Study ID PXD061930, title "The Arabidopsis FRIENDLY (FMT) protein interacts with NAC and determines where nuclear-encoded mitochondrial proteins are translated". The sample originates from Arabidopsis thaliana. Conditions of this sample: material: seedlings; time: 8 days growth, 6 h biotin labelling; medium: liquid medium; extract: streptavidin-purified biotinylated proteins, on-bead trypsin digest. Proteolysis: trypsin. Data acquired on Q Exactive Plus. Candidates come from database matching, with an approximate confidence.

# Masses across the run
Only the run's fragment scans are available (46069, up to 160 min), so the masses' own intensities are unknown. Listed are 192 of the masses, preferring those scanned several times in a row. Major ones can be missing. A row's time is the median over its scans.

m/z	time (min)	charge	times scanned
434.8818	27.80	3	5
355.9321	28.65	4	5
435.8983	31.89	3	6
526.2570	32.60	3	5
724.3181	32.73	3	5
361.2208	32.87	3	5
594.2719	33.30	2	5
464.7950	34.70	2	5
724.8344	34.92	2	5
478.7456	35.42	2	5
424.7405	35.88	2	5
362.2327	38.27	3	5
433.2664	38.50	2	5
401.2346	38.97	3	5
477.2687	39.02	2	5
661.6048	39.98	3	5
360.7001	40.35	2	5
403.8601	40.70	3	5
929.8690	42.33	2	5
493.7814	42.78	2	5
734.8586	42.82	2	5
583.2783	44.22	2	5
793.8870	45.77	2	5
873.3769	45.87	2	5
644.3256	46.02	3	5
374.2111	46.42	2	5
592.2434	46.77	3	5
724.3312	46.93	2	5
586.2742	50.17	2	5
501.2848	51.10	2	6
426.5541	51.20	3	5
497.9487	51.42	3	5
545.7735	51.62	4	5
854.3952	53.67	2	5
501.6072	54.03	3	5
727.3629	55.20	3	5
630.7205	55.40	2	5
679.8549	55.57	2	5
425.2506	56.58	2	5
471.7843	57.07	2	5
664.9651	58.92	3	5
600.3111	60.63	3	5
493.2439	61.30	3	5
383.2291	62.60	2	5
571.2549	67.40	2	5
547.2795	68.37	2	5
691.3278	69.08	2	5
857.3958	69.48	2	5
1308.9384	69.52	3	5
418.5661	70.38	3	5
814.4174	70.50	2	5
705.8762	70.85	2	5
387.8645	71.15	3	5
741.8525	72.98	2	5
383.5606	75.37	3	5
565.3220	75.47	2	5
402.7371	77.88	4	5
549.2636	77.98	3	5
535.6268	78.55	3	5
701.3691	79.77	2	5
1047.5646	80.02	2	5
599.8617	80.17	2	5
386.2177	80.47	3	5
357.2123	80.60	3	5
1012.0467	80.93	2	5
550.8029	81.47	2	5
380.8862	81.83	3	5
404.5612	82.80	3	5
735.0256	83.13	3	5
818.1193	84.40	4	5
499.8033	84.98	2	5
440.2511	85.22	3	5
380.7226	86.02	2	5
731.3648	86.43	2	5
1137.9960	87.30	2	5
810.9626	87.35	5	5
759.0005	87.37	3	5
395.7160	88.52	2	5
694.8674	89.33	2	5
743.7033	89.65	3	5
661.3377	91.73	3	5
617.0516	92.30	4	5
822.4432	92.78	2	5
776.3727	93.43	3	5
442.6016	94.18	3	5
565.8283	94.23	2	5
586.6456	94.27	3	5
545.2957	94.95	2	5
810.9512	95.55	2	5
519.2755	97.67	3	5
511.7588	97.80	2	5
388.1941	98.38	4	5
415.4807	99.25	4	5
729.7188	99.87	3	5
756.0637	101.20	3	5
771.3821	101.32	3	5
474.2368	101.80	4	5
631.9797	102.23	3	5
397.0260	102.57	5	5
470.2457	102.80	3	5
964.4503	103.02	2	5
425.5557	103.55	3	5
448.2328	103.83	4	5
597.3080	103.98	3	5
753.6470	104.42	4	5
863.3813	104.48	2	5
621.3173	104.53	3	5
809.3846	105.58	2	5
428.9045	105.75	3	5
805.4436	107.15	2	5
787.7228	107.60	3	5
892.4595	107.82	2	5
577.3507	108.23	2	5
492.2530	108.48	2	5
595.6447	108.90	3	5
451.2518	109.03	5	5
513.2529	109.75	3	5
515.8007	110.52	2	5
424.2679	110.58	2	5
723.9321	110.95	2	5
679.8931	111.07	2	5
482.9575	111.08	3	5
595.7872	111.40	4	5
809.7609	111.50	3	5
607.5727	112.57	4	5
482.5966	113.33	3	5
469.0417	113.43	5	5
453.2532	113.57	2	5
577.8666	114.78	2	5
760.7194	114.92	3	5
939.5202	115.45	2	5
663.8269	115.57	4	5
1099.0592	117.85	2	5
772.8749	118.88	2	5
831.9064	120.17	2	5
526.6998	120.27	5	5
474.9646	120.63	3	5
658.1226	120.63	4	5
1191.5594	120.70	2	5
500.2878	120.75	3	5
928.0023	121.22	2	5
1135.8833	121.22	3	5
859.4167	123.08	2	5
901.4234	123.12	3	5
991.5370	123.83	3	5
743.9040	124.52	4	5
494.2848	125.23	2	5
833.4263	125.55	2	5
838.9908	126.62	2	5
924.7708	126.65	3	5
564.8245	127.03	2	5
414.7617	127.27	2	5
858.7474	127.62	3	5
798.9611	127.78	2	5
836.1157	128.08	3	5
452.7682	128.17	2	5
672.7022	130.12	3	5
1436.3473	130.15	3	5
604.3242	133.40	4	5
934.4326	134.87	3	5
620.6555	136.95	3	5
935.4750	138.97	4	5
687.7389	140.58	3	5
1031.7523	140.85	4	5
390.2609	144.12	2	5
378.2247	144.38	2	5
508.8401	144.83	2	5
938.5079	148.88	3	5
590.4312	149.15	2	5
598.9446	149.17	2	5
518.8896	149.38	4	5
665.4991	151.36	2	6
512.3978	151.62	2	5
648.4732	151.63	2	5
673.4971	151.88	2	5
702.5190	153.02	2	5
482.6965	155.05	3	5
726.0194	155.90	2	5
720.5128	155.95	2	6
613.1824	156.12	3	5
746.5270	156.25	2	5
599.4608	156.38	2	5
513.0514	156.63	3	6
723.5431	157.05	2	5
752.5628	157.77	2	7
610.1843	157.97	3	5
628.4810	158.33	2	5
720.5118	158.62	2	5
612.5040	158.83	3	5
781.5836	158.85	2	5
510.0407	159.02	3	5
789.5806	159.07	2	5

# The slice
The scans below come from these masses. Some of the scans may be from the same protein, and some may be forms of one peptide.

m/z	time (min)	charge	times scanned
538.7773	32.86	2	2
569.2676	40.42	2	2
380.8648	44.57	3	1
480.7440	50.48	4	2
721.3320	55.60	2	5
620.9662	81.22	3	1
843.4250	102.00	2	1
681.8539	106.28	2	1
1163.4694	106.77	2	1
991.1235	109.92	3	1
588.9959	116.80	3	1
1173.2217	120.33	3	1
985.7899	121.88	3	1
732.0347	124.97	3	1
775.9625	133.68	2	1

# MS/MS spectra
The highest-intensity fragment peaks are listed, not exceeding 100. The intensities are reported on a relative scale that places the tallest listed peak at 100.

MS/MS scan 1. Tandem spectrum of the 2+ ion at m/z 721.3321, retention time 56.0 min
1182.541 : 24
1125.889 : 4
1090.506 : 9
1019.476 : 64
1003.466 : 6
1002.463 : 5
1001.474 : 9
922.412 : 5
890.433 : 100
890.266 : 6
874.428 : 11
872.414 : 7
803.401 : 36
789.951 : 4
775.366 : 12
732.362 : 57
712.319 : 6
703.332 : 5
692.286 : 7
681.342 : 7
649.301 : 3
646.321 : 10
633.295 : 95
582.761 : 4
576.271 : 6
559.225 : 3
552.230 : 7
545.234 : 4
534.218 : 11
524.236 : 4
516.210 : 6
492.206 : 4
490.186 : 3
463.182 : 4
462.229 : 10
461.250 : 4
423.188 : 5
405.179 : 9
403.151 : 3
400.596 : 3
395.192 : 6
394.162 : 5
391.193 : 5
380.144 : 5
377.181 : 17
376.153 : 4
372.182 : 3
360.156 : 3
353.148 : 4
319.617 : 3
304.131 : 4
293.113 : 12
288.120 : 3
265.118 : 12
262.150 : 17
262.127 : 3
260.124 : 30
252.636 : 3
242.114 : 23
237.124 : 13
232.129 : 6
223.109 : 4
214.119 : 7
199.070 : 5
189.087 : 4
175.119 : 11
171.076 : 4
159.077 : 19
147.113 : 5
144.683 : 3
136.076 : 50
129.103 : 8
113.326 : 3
Sequence: STYSEVEGQANTR [0.80]
Source protein: Carbon catabolite repressor protein 4 homolog 6 (CCR4-6, Q8VYU4), if the peptide is right
Annotation: {"Y immonium": 136.076, "b2-H2O": 171.076, "y1": 175.119, "b2": 189.087, "y4": 461.250, "y6": 646.321, "precursor-H2O 2+": 712.319, "y7": 775.366, "y8": 874.428, "y9": 1003.466, "y10": 1090.506}

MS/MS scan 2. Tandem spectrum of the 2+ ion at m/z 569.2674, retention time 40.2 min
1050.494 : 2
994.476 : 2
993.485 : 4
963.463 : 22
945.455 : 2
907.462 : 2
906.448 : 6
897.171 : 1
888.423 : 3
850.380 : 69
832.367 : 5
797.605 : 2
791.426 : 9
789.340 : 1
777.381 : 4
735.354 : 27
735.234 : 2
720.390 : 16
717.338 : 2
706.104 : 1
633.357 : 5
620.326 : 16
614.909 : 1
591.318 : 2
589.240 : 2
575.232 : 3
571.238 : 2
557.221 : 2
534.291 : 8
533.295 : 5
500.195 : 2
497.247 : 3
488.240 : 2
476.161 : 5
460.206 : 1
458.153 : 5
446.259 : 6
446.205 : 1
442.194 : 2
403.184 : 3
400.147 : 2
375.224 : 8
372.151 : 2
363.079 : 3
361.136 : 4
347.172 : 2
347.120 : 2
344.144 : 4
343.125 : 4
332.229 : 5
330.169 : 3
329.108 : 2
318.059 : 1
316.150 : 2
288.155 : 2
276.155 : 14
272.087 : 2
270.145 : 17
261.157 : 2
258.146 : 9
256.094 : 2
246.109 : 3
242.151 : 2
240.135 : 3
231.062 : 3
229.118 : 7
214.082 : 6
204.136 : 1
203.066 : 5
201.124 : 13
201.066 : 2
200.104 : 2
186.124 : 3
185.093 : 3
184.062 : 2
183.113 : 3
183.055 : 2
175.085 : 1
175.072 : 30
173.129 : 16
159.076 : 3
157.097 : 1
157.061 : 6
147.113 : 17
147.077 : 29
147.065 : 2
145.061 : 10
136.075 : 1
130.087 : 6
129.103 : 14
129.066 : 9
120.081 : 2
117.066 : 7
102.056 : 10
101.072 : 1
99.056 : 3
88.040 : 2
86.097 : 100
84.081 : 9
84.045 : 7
Sequence: SSLDDSSAVEK [0.99]
Source protein: Calcium-dependent lipid-binding family protein (At1g48090, A0A1P8AMQ1)
Annotation: {"E-H2O immonium": 84.045, "K-NH3 immonium": 84.081, "L/I immonium": 86.097, "D immonium": 88.040, "E immonium": 102.056, "y1-H2O": 129.103, "y1-NH3": 130.087, "a2": 147.077, "y1": 147.113, "b2-H2O": 157.061, "internal SA": 159.076, "internal SL-CO": 173.129, "b2": 175.072, "internal SL-H2O": 183.113, "internal SL": 201.124, "internal DS": 203.066, "internal LD": 229.118, "internal DD": 231.062, "internal SSA": 246.109, "y2-H2O": 258.146, "b3-H2O": 270.145, "y2": 276.155, "b3": 288.155, "internal SLD": 316.150, "internal LDD": 344.144, "internal DSSA": 361.136, "y3": 375.224, "b4": 403.184, "y4": 446.259, "b5-H2O": 500.195, "y5": 533.295, "y6": 620.326, "y7-H2O": 717.338, "y7": 735.354, "y8-H2O": 832.367, "y8": 850.380, "y9-H2O": 945.455, "y9": 963.463, "y10": 1050.494}

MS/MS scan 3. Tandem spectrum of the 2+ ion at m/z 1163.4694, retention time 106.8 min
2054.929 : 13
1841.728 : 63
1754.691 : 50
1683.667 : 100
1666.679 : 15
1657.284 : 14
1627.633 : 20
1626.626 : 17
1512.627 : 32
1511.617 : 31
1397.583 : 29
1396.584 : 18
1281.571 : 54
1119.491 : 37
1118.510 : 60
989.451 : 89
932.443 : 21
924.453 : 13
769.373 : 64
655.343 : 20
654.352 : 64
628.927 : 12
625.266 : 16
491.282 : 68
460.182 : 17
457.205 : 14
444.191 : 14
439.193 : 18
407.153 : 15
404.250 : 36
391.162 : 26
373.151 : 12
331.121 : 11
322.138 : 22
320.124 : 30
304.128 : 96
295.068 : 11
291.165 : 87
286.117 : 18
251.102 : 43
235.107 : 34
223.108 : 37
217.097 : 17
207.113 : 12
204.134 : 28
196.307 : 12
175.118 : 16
Sequence: FSSYSAGDDDYEGYDYSLSGK [0.99]
Source protein: Calcium-dependent lipid-binding family protein (At1g48090, A0A1P8AMQ1)
Annotation: {"y2": 204.134, "a2": 207.113, "b2-H2O": 217.097, "internal SY-CO": 223.108, "b2": 235.107, "internal SY": 251.102, "y3": 291.165, "b3-H2O": 304.128, "b3": 322.138, "y4": 404.250, "y5": 491.282, "b6-H2O": 625.266, "y6": 654.352, "y7": 769.373, "y8": 932.443, "y9": 989.451, "y10": 1118.510, "y11": 1281.571, "y12": 1396.584, "y12 13C": 1397.583, "y13": 1511.617, "y13 13C": 1512.627, "y14": 1626.626, "y14 13C": 1627.633, "y15": 1683.667, "y16": 1754.691, "y17": 1841.728}

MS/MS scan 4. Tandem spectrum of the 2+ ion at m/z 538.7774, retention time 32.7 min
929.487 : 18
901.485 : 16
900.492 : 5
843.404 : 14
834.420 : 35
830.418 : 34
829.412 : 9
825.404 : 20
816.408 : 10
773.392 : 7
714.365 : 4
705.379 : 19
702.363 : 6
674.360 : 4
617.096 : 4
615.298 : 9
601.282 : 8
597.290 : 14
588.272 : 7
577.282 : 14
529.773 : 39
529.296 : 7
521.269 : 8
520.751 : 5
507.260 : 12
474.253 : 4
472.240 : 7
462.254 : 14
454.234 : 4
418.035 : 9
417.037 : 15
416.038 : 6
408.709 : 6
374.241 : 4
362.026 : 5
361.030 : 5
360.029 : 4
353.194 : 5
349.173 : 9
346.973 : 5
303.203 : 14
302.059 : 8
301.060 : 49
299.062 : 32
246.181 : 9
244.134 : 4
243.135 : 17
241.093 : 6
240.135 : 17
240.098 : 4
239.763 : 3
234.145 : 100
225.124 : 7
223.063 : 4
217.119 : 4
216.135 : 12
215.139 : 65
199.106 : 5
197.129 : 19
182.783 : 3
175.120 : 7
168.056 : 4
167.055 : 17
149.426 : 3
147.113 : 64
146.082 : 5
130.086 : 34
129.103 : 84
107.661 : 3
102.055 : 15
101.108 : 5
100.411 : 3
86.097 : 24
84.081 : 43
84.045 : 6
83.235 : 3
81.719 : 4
Sequence: EIEKDLDSK [0.99]
Source protein: Calcium-dependent lipid-binding family protein (At1g48090, A0A1P8AMQ1)
Annotation: {"E-H2O immonium": 84.045, "K-NH3 immonium": 84.081, "L/I immonium": 86.097, "K immonium": 101.108, "a1": 102.055, "y1-H2O": 129.103, "y1-NH3": 130.086, "y1": 147.113, "a2": 215.139, "y2-H2O": 216.135, "y2-NH3": 217.119, "b2-H2O": 225.124, "y2": 234.145, "b2": 243.135, "y3": 349.173, "y6 2+": 353.194, "y7-H2O 2+": 408.709, "y4": 462.254, "internal KDLD": 472.240, "y8 2+": 474.253, "precursor-H2O 2+": 529.773, "y5": 577.282, "b5-H2O": 597.290, "b5": 615.298, "y6": 705.379, "y7-H2O": 816.408, "b7-H2O": 825.404, "y7": 834.420, "b7": 843.404, "y8-H2O": 929.487}
Probable second peptide in the scan: SRTENIAGVK, 2+, precursor 537.80. Ions: y2 246.181, y3 303.203, y4 374.241, b5 588.272, b8 829.412

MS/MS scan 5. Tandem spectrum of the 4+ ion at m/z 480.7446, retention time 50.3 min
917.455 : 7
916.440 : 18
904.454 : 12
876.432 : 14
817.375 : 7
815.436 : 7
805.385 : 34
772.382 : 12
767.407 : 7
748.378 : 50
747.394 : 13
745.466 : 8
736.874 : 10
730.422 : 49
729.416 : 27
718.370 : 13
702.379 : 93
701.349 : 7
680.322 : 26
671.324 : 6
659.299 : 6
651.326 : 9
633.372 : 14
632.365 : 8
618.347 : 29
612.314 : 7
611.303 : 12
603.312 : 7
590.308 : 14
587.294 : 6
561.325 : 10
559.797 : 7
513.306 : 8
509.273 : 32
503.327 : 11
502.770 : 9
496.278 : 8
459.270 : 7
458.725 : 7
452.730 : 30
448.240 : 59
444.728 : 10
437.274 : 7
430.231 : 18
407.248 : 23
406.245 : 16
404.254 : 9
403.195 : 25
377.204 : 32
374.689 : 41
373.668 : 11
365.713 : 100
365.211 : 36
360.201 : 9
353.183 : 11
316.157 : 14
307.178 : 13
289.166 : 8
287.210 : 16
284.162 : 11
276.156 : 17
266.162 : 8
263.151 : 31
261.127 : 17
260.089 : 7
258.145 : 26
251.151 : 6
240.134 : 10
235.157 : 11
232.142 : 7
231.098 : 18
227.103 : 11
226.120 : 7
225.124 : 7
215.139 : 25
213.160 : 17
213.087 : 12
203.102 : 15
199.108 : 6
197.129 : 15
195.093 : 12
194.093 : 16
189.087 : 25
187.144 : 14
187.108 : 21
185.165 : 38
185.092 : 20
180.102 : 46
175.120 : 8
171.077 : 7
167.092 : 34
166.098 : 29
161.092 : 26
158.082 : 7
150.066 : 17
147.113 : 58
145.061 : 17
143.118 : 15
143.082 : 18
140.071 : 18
Sequence: not identified

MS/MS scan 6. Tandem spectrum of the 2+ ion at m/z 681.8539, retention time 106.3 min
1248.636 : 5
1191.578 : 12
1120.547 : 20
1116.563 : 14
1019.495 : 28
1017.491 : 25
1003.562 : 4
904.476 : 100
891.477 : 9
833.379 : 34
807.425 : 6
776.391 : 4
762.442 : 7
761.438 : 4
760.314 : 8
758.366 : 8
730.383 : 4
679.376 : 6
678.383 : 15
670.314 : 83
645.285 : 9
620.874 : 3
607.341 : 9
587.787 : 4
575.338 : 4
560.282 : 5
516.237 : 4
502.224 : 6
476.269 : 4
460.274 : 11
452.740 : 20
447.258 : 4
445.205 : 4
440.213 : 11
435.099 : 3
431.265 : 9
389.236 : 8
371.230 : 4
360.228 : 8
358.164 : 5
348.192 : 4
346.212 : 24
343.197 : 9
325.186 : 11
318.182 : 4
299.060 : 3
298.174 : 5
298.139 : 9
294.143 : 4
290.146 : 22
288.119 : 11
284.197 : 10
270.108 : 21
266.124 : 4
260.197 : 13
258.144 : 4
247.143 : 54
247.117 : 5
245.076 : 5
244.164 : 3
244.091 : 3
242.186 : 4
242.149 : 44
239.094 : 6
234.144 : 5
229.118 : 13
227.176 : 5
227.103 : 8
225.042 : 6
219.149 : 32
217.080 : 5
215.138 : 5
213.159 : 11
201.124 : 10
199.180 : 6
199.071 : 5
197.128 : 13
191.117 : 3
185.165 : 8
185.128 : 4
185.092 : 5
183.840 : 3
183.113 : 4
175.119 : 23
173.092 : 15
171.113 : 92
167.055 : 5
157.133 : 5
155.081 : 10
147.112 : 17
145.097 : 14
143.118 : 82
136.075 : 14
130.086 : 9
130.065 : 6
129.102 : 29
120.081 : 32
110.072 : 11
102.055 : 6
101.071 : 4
Sequence: VFVLAYPAPDDR [0.99]
Source protein: Calcium-dependent lipid-binding family protein (At1g48090, A0A1P8AMQ1)
Annotation: {"F immonium": 120.081, "Y immonium": 136.075, "y1": 175.119, "a2": 219.149, "b2": 247.143, "internal VLA": 284.197, "y2": 290.146, "b3": 346.212, "internal LAY": 348.192, "internal FVL": 360.228, "internal FVLA": 431.265, "internal VLAY": 447.258, "y4": 502.224, "y6": 670.314, "y7": 833.379, "y9": 1017.491, "y10": 1116.563}
Probable second peptide in the scan: IDELESVVLESK, 2+, precursor 680.86. Ions: y1 147.112, b2 229.118, y2 234.144, y4 476.269, y5 575.338, y7 761.438, y9 1003.562

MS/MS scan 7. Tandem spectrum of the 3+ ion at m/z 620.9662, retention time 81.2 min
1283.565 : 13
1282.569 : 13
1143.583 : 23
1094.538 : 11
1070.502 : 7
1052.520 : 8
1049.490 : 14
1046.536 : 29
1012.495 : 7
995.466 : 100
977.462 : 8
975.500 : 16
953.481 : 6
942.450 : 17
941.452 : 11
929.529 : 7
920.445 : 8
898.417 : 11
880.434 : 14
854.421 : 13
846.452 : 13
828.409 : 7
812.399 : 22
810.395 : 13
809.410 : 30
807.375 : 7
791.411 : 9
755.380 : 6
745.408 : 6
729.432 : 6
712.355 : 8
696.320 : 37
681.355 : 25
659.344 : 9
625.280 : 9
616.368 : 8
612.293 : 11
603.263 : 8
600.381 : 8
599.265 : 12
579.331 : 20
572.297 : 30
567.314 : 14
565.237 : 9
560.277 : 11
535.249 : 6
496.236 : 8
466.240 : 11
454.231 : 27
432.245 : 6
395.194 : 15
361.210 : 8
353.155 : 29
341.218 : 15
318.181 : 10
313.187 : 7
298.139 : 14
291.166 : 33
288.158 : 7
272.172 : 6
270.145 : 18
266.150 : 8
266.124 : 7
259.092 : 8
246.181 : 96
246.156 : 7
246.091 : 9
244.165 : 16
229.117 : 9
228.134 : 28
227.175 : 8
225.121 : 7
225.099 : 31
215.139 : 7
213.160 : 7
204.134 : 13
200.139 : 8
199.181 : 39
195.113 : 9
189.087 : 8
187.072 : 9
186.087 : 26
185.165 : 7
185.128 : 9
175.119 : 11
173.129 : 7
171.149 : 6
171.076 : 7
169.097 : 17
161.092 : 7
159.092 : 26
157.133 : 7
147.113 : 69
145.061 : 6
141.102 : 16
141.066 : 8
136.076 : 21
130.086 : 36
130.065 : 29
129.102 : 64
Sequence: LLSHQPDEEMNLYSGK [0.99]
Source protein: Calcium-dependent lipid-binding family protein (At1g48090, A0A1P8AMQ1)
Annotation: {"y1-H2O": 129.102, "y1-NH3": 130.086, "Y immonium": 136.076, "y1": 147.113, "a2": 199.181, "y2": 204.134, "b2": 227.175, "y3": 291.166, "internal SHQ": 353.155, "y4": 454.231, "internal LSHQ": 466.240, "y5": 567.314, "b5": 579.331, "b6-NH3": 659.344, "y6": 681.355, "b7": 791.411, "y7": 812.399, "b8": 920.445, "y8": 941.452, "b9": 1049.490, "y11": 1282.569, "y11 13C": 1283.565}

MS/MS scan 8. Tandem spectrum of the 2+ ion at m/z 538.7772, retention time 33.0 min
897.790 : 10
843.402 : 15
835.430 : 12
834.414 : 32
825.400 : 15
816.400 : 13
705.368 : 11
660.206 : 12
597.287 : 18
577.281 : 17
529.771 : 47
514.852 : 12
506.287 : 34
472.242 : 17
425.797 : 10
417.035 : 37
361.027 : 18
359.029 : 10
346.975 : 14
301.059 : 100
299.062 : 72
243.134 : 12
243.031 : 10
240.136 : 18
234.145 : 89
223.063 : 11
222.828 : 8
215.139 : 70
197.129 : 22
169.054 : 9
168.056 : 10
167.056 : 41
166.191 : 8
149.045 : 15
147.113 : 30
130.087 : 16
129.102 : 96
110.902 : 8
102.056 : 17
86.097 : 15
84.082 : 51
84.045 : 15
The same precursor as scan 4 and at about the same time. Shared peaks include scan 4's b2, b7, y1, y2, y5, y6 and y7.
Sequence: EIEKDLDSK [0.99]
Source protein: Calcium-dependent lipid-binding family protein (At1g48090, A0A1P8AMQ1)
Annotation: {"E-H2O immonium": 84.045, "K-NH3 immonium": 84.082, "L/I immonium": 86.097, "a1": 102.056, "y1-H2O": 129.102, "y1-NH3": 130.087, "y1": 147.113, "a2": 215.139, "y2": 234.145, "b2": 243.134, "internal KDLD": 472.242, "precursor-H2O 2+": 529.771, "y5": 577.281, "b5-H2O": 597.287, "y6": 705.368, "y7-H2O": 816.400, "b7-H2O": 825.400, "y7": 834.414, "b7": 843.402}

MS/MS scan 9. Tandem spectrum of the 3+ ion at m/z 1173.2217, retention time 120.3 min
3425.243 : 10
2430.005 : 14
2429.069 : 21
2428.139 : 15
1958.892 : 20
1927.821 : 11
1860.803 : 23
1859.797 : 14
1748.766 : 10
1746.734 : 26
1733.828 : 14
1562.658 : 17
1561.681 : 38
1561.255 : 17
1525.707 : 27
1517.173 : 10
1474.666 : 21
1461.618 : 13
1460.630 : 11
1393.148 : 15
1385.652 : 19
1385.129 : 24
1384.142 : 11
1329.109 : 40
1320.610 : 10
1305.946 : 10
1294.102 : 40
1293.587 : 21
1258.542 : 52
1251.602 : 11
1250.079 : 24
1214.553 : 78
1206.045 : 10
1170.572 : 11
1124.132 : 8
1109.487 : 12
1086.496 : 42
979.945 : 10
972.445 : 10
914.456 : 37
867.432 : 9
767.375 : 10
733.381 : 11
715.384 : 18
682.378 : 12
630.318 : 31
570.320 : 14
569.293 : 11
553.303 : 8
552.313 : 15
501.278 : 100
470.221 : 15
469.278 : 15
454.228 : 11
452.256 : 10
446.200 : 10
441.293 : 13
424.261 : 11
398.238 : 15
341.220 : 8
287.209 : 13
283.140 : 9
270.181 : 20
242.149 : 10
Sequence: GLVQATYQASAPLSGDVLGQTSDGDGDFHEPQTR [0.99]
Source protein: Calcium-dependent lipid-binding family protein (At1g48090, A0A1P8AMQ1)
Annotation: {"b3": 270.181, "internal LVQ": 341.220, "b4": 398.238, "b5-NH3": 452.256, "b5": 469.278, "internal PLSGD": 470.221, "y4": 501.278, "b6-H2O": 552.313, "b6-NH3": 553.303, "internal PLSGDV": 569.293, "b6": 570.320, "y5": 630.318, "b7-H2O": 715.384, "b7": 733.381, "y6": 767.375, "y7": 914.456, "y18 2+": 979.945, "y9": 1086.496, "y21 2+": 1109.487, "b12-NH3": 1170.572, "y23-NH3 2+": 1206.045, "y23 2+": 1214.553, "y24 2+": 1250.079, "y11": 1258.542, "y25 2+": 1293.587, "y26-NH3 2+": 1320.610, "y26 2+": 1329.109, "y27-H2O 2+": 1384.142, "y27 2+": 1393.148, "y13": 1460.630, "y28 2+": 1474.666, "y14": 1561.681, "y16": 1746.734, "y17": 1859.797, "y17 13C": 1860.803, "y18": 1958.892, "y23": 2428.139}

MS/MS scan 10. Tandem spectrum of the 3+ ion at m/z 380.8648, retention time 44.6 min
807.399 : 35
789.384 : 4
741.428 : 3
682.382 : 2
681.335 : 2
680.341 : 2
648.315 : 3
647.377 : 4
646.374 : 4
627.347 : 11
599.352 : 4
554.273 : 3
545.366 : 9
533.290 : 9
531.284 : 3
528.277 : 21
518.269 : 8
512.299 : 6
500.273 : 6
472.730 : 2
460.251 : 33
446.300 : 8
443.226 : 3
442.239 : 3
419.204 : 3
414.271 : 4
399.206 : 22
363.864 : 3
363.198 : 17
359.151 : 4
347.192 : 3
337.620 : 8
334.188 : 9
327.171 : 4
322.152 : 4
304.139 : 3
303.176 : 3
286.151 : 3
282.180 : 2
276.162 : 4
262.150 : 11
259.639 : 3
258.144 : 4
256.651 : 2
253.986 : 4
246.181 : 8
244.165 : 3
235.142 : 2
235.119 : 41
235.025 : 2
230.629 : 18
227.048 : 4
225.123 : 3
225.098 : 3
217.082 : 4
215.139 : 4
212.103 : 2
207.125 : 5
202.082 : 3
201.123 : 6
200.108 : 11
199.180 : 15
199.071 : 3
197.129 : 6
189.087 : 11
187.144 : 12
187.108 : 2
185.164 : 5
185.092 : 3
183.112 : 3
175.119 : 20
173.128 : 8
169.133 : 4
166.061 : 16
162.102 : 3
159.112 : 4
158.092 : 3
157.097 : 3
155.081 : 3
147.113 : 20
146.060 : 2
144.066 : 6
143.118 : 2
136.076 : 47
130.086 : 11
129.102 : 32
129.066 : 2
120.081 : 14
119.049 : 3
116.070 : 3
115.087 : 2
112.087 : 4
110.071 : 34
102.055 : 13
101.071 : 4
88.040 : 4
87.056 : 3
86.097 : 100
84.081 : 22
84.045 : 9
Sequence: VPHPSYPSTR [0.99]
Source protein: Calcium-dependent lipid-binding family protein (At1g48090, A0A1P8AMQ1)
Annotation: {"H immonium": 110.071, "R-NH3 immonium": 112.087, "Y immonium": 136.076, "y1-NH3": 158.092, "a2": 169.133, "y1": 175.119, "b2": 197.129, "y4 2+": 230.629, "b5 2+": 259.639, "internal HPS-H2O": 304.139, "internal HPS": 322.152, "b3": 334.188, "y3": 363.198, "internal PHPS": 419.204, "y4-H2O": 442.239, "y4-NH3": 443.226, "y4": 460.251, "y8 2+": 472.730, "b5": 518.269, "b6": 681.335, "y7-H2O": 789.384, "y7": 807.399}

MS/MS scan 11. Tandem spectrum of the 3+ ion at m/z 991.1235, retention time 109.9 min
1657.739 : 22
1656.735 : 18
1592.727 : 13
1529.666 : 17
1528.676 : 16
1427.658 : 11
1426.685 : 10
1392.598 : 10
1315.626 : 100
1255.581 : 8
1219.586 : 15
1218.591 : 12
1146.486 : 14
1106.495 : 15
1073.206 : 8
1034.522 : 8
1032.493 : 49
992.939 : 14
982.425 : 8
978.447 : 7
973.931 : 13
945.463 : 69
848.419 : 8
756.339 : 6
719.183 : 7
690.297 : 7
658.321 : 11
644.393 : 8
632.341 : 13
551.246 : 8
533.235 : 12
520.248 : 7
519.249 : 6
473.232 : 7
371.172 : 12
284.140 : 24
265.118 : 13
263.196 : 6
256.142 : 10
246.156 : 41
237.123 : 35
Sequence: TYSQAPVDHM(ox)PDGIQPWSPTDLASDAR [0.90]
Source protein: Calcium-dependent lipid-binding family protein (At1g48090, A0A1P8AMQ1)
Annotation: {"a2": 237.123, "y2": 246.156, "internal PW-CO": 256.142, "b2": 265.118, "internal PW": 284.140, "internal PWS": 371.172, "y9 2+": 473.232, "y5": 519.249, "b5-H2O": 533.235, "b5": 551.246, "y6": 632.341, "y12 2+": 658.321, "y8": 848.419, "y9": 945.463, "y18-NH3 2+": 978.447, "b9-NH3": 982.425, "y10": 1032.493, "b10": 1146.486, "y11": 1218.591, "y11 13C": 1219.586, "y12": 1315.626, "b14": 1528.676, "b14 13C": 1529.666, "b15-CH4SO": 1592.727, "b15": 1656.735, "b15 13C": 1657.739}

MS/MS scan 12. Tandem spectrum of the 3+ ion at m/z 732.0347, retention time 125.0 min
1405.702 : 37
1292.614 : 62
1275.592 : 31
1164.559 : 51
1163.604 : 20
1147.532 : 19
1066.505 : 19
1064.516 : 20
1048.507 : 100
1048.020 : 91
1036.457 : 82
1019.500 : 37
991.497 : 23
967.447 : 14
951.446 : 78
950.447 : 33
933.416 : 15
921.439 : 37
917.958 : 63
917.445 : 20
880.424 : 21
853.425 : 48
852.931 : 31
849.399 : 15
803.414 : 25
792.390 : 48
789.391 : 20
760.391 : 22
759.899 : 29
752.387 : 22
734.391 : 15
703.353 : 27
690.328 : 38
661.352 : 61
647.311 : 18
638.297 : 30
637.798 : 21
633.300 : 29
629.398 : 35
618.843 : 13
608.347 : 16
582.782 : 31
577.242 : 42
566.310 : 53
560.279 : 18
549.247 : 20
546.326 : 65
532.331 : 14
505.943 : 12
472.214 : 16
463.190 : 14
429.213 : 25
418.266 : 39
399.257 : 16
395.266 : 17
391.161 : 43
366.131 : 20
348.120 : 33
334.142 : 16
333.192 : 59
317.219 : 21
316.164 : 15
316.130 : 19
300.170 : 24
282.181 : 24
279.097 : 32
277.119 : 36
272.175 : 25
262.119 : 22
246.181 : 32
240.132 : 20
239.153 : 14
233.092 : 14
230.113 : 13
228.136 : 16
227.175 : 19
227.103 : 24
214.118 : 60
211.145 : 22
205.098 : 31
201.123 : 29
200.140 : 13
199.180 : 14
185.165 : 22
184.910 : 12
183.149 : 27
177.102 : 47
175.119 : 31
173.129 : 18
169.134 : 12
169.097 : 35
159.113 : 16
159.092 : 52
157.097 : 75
Sequence: VGGFEWLIQKDEMDGATAVK [0.99]
Source protein: Calcium-dependent lipid-binding family protein (At1g48090, A0A1P8AMQ1)
Annotation: {"b2": 157.097, "W immonium": 159.092, "y3 2+": 159.113, "internal GF-CO": 177.102, "internal LI-CO": 199.180, "y4-NH3 2+": 201.123, "internal GF": 205.098, "b3": 214.118, "internal LI": 227.175, "internal GAT": 230.113, "y2": 246.181, "internal GGF": 262.119, "internal WL-CO": 272.175, "internal FE": 277.119, "internal WL": 300.170, "internal EW": 316.130, "y3": 317.219, "internal GFE": 334.142, "internal GGFE": 391.161, "y4": 418.266, "internal EWL": 429.213, "b5-H2O": 472.214, "y6": 546.326, "y11 2+": 582.782, "y12-H2O 2+": 637.798, "y12-NH3 2+": 638.297, "y7": 661.352, "y13 2+": 703.353, "y14 2+": 759.899, "b7": 789.391, "y8": 792.390, "y15 2+": 852.931, "y15 2+ 13C": 853.425, "y9": 921.439, "y18 2+": 1019.500, "y10": 1036.457, "y19 2+": 1048.020, "y11-NH3": 1147.532, "y11": 1164.559, "y12-NH3": 1275.592, "y12": 1292.614, "y13": 1405.702}

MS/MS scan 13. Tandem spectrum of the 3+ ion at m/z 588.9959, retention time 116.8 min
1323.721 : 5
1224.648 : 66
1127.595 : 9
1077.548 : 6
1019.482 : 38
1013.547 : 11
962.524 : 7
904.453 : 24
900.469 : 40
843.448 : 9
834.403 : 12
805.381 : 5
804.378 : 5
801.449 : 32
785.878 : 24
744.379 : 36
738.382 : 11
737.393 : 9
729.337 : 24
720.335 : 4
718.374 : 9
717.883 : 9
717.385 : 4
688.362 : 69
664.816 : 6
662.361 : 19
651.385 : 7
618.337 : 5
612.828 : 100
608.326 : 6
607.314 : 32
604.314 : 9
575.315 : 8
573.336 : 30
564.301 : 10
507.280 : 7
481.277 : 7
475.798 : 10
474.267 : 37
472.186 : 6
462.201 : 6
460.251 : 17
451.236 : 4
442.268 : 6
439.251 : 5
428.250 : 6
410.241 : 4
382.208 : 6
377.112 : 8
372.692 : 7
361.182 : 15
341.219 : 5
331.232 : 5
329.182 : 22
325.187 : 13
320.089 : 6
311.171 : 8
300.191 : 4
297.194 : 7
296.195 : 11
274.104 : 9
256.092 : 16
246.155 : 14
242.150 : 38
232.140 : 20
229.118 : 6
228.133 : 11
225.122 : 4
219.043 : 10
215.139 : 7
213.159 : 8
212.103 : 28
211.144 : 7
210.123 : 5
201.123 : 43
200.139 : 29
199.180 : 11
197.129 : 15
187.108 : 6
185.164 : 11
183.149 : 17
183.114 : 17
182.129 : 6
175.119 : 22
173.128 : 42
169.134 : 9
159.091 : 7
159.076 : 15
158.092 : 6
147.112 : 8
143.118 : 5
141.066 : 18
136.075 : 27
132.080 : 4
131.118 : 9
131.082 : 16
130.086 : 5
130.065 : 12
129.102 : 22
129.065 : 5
Sequence: ISIQVPNIGVHFSPTR [0.99]
Source protein: Calcium-dependent lipid-binding family protein (At1g48090, A0A1P8AMQ1)
Annotation: {"y1-NH3": 158.092, "internal VP-CO": 169.134, "a2": 173.128, "y1": 175.119, "b2-H2O": 183.114, "internal VP": 197.129, "internal QV-CO": 200.139, "b2": 201.123, "internal PN": 212.103, "internal QV": 228.133, "internal IQ": 242.150, "b3-H2O": 296.195, "internal VPN": 311.171, "internal QVP": 325.187, "internal SIQ": 329.182, "internal IQV": 341.219, "y6 2+": 372.692, "internal PNIG": 382.208, "internal SIQV": 428.250, "b4": 442.268, "y4": 460.251, "internal PNIGV": 481.277, "y9 2+": 507.280, "y10 2+": 564.301, "y11-NH3 2+": 604.314, "y5": 607.314, "y11 2+": 612.828, "internal PNIGVH": 618.337, "y12 2+": 662.361, "y13-H2O 2+": 717.385, "y13-NH3 2+": 717.883, "y6": 744.379, "y7": 843.448, "y8": 900.469, "y9": 1013.547, "y10": 1127.595, "y11": 1224.648, "y12": 1323.721}

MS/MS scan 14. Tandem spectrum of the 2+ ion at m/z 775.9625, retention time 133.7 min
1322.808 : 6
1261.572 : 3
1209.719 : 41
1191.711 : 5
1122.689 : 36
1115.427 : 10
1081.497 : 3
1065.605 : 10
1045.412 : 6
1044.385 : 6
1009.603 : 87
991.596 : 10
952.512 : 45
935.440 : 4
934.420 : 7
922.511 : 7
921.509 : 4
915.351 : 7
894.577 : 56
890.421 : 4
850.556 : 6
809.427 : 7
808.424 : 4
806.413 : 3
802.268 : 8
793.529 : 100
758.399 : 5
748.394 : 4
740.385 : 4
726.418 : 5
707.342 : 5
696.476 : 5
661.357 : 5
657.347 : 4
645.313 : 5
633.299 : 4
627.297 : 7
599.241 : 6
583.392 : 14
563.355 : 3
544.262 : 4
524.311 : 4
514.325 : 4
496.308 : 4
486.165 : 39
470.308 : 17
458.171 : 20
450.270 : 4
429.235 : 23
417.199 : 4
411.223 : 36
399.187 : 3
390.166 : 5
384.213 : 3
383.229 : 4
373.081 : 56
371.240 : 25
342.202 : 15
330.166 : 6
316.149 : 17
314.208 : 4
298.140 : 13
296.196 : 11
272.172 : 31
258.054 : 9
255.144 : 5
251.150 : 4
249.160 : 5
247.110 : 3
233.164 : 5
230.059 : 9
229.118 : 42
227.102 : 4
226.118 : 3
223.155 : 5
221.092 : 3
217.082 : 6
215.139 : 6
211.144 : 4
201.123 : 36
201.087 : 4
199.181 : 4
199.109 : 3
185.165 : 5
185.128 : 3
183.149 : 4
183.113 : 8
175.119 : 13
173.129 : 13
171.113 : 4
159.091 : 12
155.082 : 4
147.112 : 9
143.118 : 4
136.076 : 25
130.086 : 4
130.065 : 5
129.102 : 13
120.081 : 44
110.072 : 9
Sequence: LDLSLDTPIIVVPR [0.99]
Source protein: Calcium-dependent lipid-binding family protein (At1g48090, A0A1P8AMQ1)
Annotation: {"internal TP-CO": 171.113, "y1": 175.119, "internal PI-CO": 183.149, "internal TP": 199.109, "a2": 201.123, "internal PI": 211.144, "internal DT": 217.082, "b2": 229.118, "y2-NH3": 255.144, "y2": 272.172, "internal VVP": 296.196, "internal DLS-H2O": 298.140, "a3": 314.208, "internal DLS": 316.149, "internal LDT": 330.166, "b3": 342.202, "y3": 371.240, "b4-H2O": 411.223, "internal SLDT": 417.199, "b4": 429.235, "y4": 470.308, "b5-H2O": 524.311, "y5": 583.392, "b6": 657.347, "y6": 696.476, "b7-H2O": 740.385, "b7": 758.399, "y7": 793.529, "y8": 894.577, "y9-H2O": 991.596, "y9": 1009.603, "y10": 1122.689, "y11-H2O": 1191.711, "y11": 1209.719, "y12": 1322.808}

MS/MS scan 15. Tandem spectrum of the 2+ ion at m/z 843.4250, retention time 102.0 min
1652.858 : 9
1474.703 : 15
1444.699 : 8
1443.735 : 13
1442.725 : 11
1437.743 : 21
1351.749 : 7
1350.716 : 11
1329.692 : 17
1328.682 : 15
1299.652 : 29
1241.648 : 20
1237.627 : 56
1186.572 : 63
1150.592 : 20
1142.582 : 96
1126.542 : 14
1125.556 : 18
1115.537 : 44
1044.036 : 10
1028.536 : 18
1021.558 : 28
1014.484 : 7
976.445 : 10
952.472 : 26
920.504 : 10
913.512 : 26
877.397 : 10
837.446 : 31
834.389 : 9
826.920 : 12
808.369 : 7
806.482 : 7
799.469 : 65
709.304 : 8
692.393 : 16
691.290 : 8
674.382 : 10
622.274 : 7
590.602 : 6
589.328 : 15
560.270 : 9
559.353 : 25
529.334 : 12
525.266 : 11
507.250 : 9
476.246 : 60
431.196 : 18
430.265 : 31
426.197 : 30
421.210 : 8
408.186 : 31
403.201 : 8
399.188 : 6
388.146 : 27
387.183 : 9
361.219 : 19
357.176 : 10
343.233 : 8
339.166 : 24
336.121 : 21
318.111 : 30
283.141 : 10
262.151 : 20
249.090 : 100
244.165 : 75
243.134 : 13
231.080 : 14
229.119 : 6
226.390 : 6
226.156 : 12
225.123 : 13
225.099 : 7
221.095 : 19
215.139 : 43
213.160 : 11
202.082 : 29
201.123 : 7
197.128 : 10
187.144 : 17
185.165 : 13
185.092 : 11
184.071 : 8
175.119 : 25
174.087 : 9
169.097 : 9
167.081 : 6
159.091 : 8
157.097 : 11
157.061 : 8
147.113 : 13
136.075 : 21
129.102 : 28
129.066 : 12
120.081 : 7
Sequence: M(ox)TSLSETDLYVSVPK [0.90]
Source protein: Calcium-dependent lipid-binding family protein (At1g48090, A0A1P8AMQ1)
Annotation: {"y1-H2O": 129.102, "Y immonium": 136.075, "y1": 147.113, "b2-CH4SO": 185.092, "a2": 221.095, "y2-H2O": 226.156, "b2-H2O": 231.080, "y2": 244.165, "b2": 249.090, "b3-H2O": 318.111, "b3": 336.121, "y3": 343.233, "y4": 430.265, "b4-H2O": 431.196, "y5": 529.334, "y6-H2O": 674.382, "y6": 692.393, "y8": 920.504, "y9": 1021.558, "y10": 1150.592, "y11": 1237.627, "y12": 1350.716, "y13": 1437.743}

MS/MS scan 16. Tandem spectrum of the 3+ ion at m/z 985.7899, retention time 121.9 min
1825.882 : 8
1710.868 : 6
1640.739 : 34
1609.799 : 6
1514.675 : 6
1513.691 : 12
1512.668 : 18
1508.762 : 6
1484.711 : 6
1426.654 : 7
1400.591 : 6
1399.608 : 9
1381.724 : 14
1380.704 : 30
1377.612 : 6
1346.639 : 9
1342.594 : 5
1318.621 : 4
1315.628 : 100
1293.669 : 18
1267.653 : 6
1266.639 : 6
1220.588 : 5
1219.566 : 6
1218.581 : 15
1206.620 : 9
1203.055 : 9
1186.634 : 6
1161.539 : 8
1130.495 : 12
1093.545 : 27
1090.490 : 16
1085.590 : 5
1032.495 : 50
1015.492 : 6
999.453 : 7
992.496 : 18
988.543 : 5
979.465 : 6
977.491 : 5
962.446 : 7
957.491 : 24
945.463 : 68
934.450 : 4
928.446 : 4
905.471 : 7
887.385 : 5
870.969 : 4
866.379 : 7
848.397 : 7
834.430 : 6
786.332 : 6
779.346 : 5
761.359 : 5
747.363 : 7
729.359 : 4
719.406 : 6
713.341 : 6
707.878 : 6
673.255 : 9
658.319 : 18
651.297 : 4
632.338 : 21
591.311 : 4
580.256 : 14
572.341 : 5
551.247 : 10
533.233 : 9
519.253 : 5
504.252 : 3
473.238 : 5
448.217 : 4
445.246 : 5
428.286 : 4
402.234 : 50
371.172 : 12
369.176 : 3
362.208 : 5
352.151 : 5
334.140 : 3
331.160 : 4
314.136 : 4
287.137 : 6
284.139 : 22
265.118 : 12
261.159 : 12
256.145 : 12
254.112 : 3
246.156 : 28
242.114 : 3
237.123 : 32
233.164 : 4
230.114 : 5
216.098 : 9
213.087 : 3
Relative to scan 11, the neutral mass is about 16.00 Da lighter. Shared peaks include that scan's y5, y6, y9, y9 2+, y10, y11, y12 and y12 2+. Shifted by that mass: that scan's b10 to 1130.495, b14 to 1512.668, b15 to 1640.739.
Sequence: TYSQAPVDHMPDGIQPWSPTDLASDAR [0.99]
Source protein: Calcium-dependent lipid-binding family protein (At1g48090, A0A1P8AMQ1)
Annotation: {"internal PD": 213.087, "y4-NH3 2+": 216.098, "a2": 237.123, "y2": 246.156, "internal PW-CO": 256.145, "b2": 265.118, "internal PW": 284.139, "internal SQA": 287.137, "internal PTD": 314.136, "b3-H2O": 334.140, "b3": 352.151, "internal PWS": 371.172, "y4": 448.217, "y9 2+": 473.238, "y5": 519.253, "b5-H2O": 533.233, "b5": 551.247, "internal PVDHM": 580.256, "y6": 632.338, "y12 2+": 658.319, "y13-H2O 2+": 713.341, "b7-H2O": 729.359, "b7": 747.363, "y9-NH3": 928.446, "y9": 945.463, "b17 2+": 962.446, "b9": 999.453, "y10": 1032.495, "b10": 1130.495, "y22 2+": 1203.055, "y11": 1218.581, "y12": 1315.628, "b13": 1399.608, "y13-NH3": 1426.654, "b14": 1512.668, "b15": 1640.739, "y17": 1825.882}

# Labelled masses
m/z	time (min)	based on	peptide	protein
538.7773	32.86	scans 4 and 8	EIEKDLDSK	Calcium-dependent lipid-binding family protein (A0A1P8AMQ1)
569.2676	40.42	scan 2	SSLDDSSAVEK	Calcium-dependent lipid-binding family protein (A0A1P8AMQ1)
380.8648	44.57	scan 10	VPHPSYPSTR	Calcium-dependent lipid-binding family protein (A0A1P8AMQ1)
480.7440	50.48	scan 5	unknown	-
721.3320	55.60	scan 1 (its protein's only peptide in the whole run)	STYSEVEGQANTR (uncertain)	CCR4-6, if the peptide is right (rests on one peptide)
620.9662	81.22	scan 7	LLSHQPDEEMNLYSGK	Calcium-dependent lipid-binding family protein (A0A1P8AMQ1)
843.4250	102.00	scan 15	M(ox)TSLSETDLYVSVPK	Calcium-dependent lipid-binding family protein (A0A1P8AMQ1)
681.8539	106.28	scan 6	VFVLAYPAPDDR	Calcium-dependent lipid-binding family protein (A0A1P8AMQ1)
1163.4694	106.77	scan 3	FSSYSAGDDDYEGYDYSLSGK	Calcium-dependent lipid-binding family protein (A0A1P8AMQ1)
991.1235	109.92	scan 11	TYSQAPVDHM(ox)PDGIQPWSPTDLASDAR	Calcium-dependent lipid-binding family protein (A0A1P8AMQ1)
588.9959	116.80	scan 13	ISIQVPNIGVHFSPTR	Calcium-dependent lipid-binding family protein (A0A1P8AMQ1)
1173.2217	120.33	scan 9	GLVQATYQASAPLSGDVLGQTSDGDGDFHEPQTR	Calcium-dependent lipid-binding family protein (A0A1P8AMQ1)
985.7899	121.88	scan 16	TYSQAPVDHMPDGIQPWSPTDLASDAR	Calcium-dependent lipid-binding family protein (A0A1P8AMQ1)
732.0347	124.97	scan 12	VGGFEWLIQKDEMDGATAVK	Calcium-dependent lipid-binding family protein (A0A1P8AMQ1)
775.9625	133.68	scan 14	LDLSLDTPIIVVPR	Calcium-dependent lipid-binding family protein (A0A1P8AMQ1)

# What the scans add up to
- Scans 2, 3, 4, 6, 7, 8, 9, 10, 11, 12, 13, 14, 15 and 16: 12 peptides of Calcium-dependent lipid-binding family protein (At1g48090, A0A1P8AMQ1). These scans cover residues 104-115, 439-447, 519-534, 812-837, 854-880, 977-1010, 1371-1391, 1429-1462, 1654-1668 and 1951-1961 of its 4173 residues.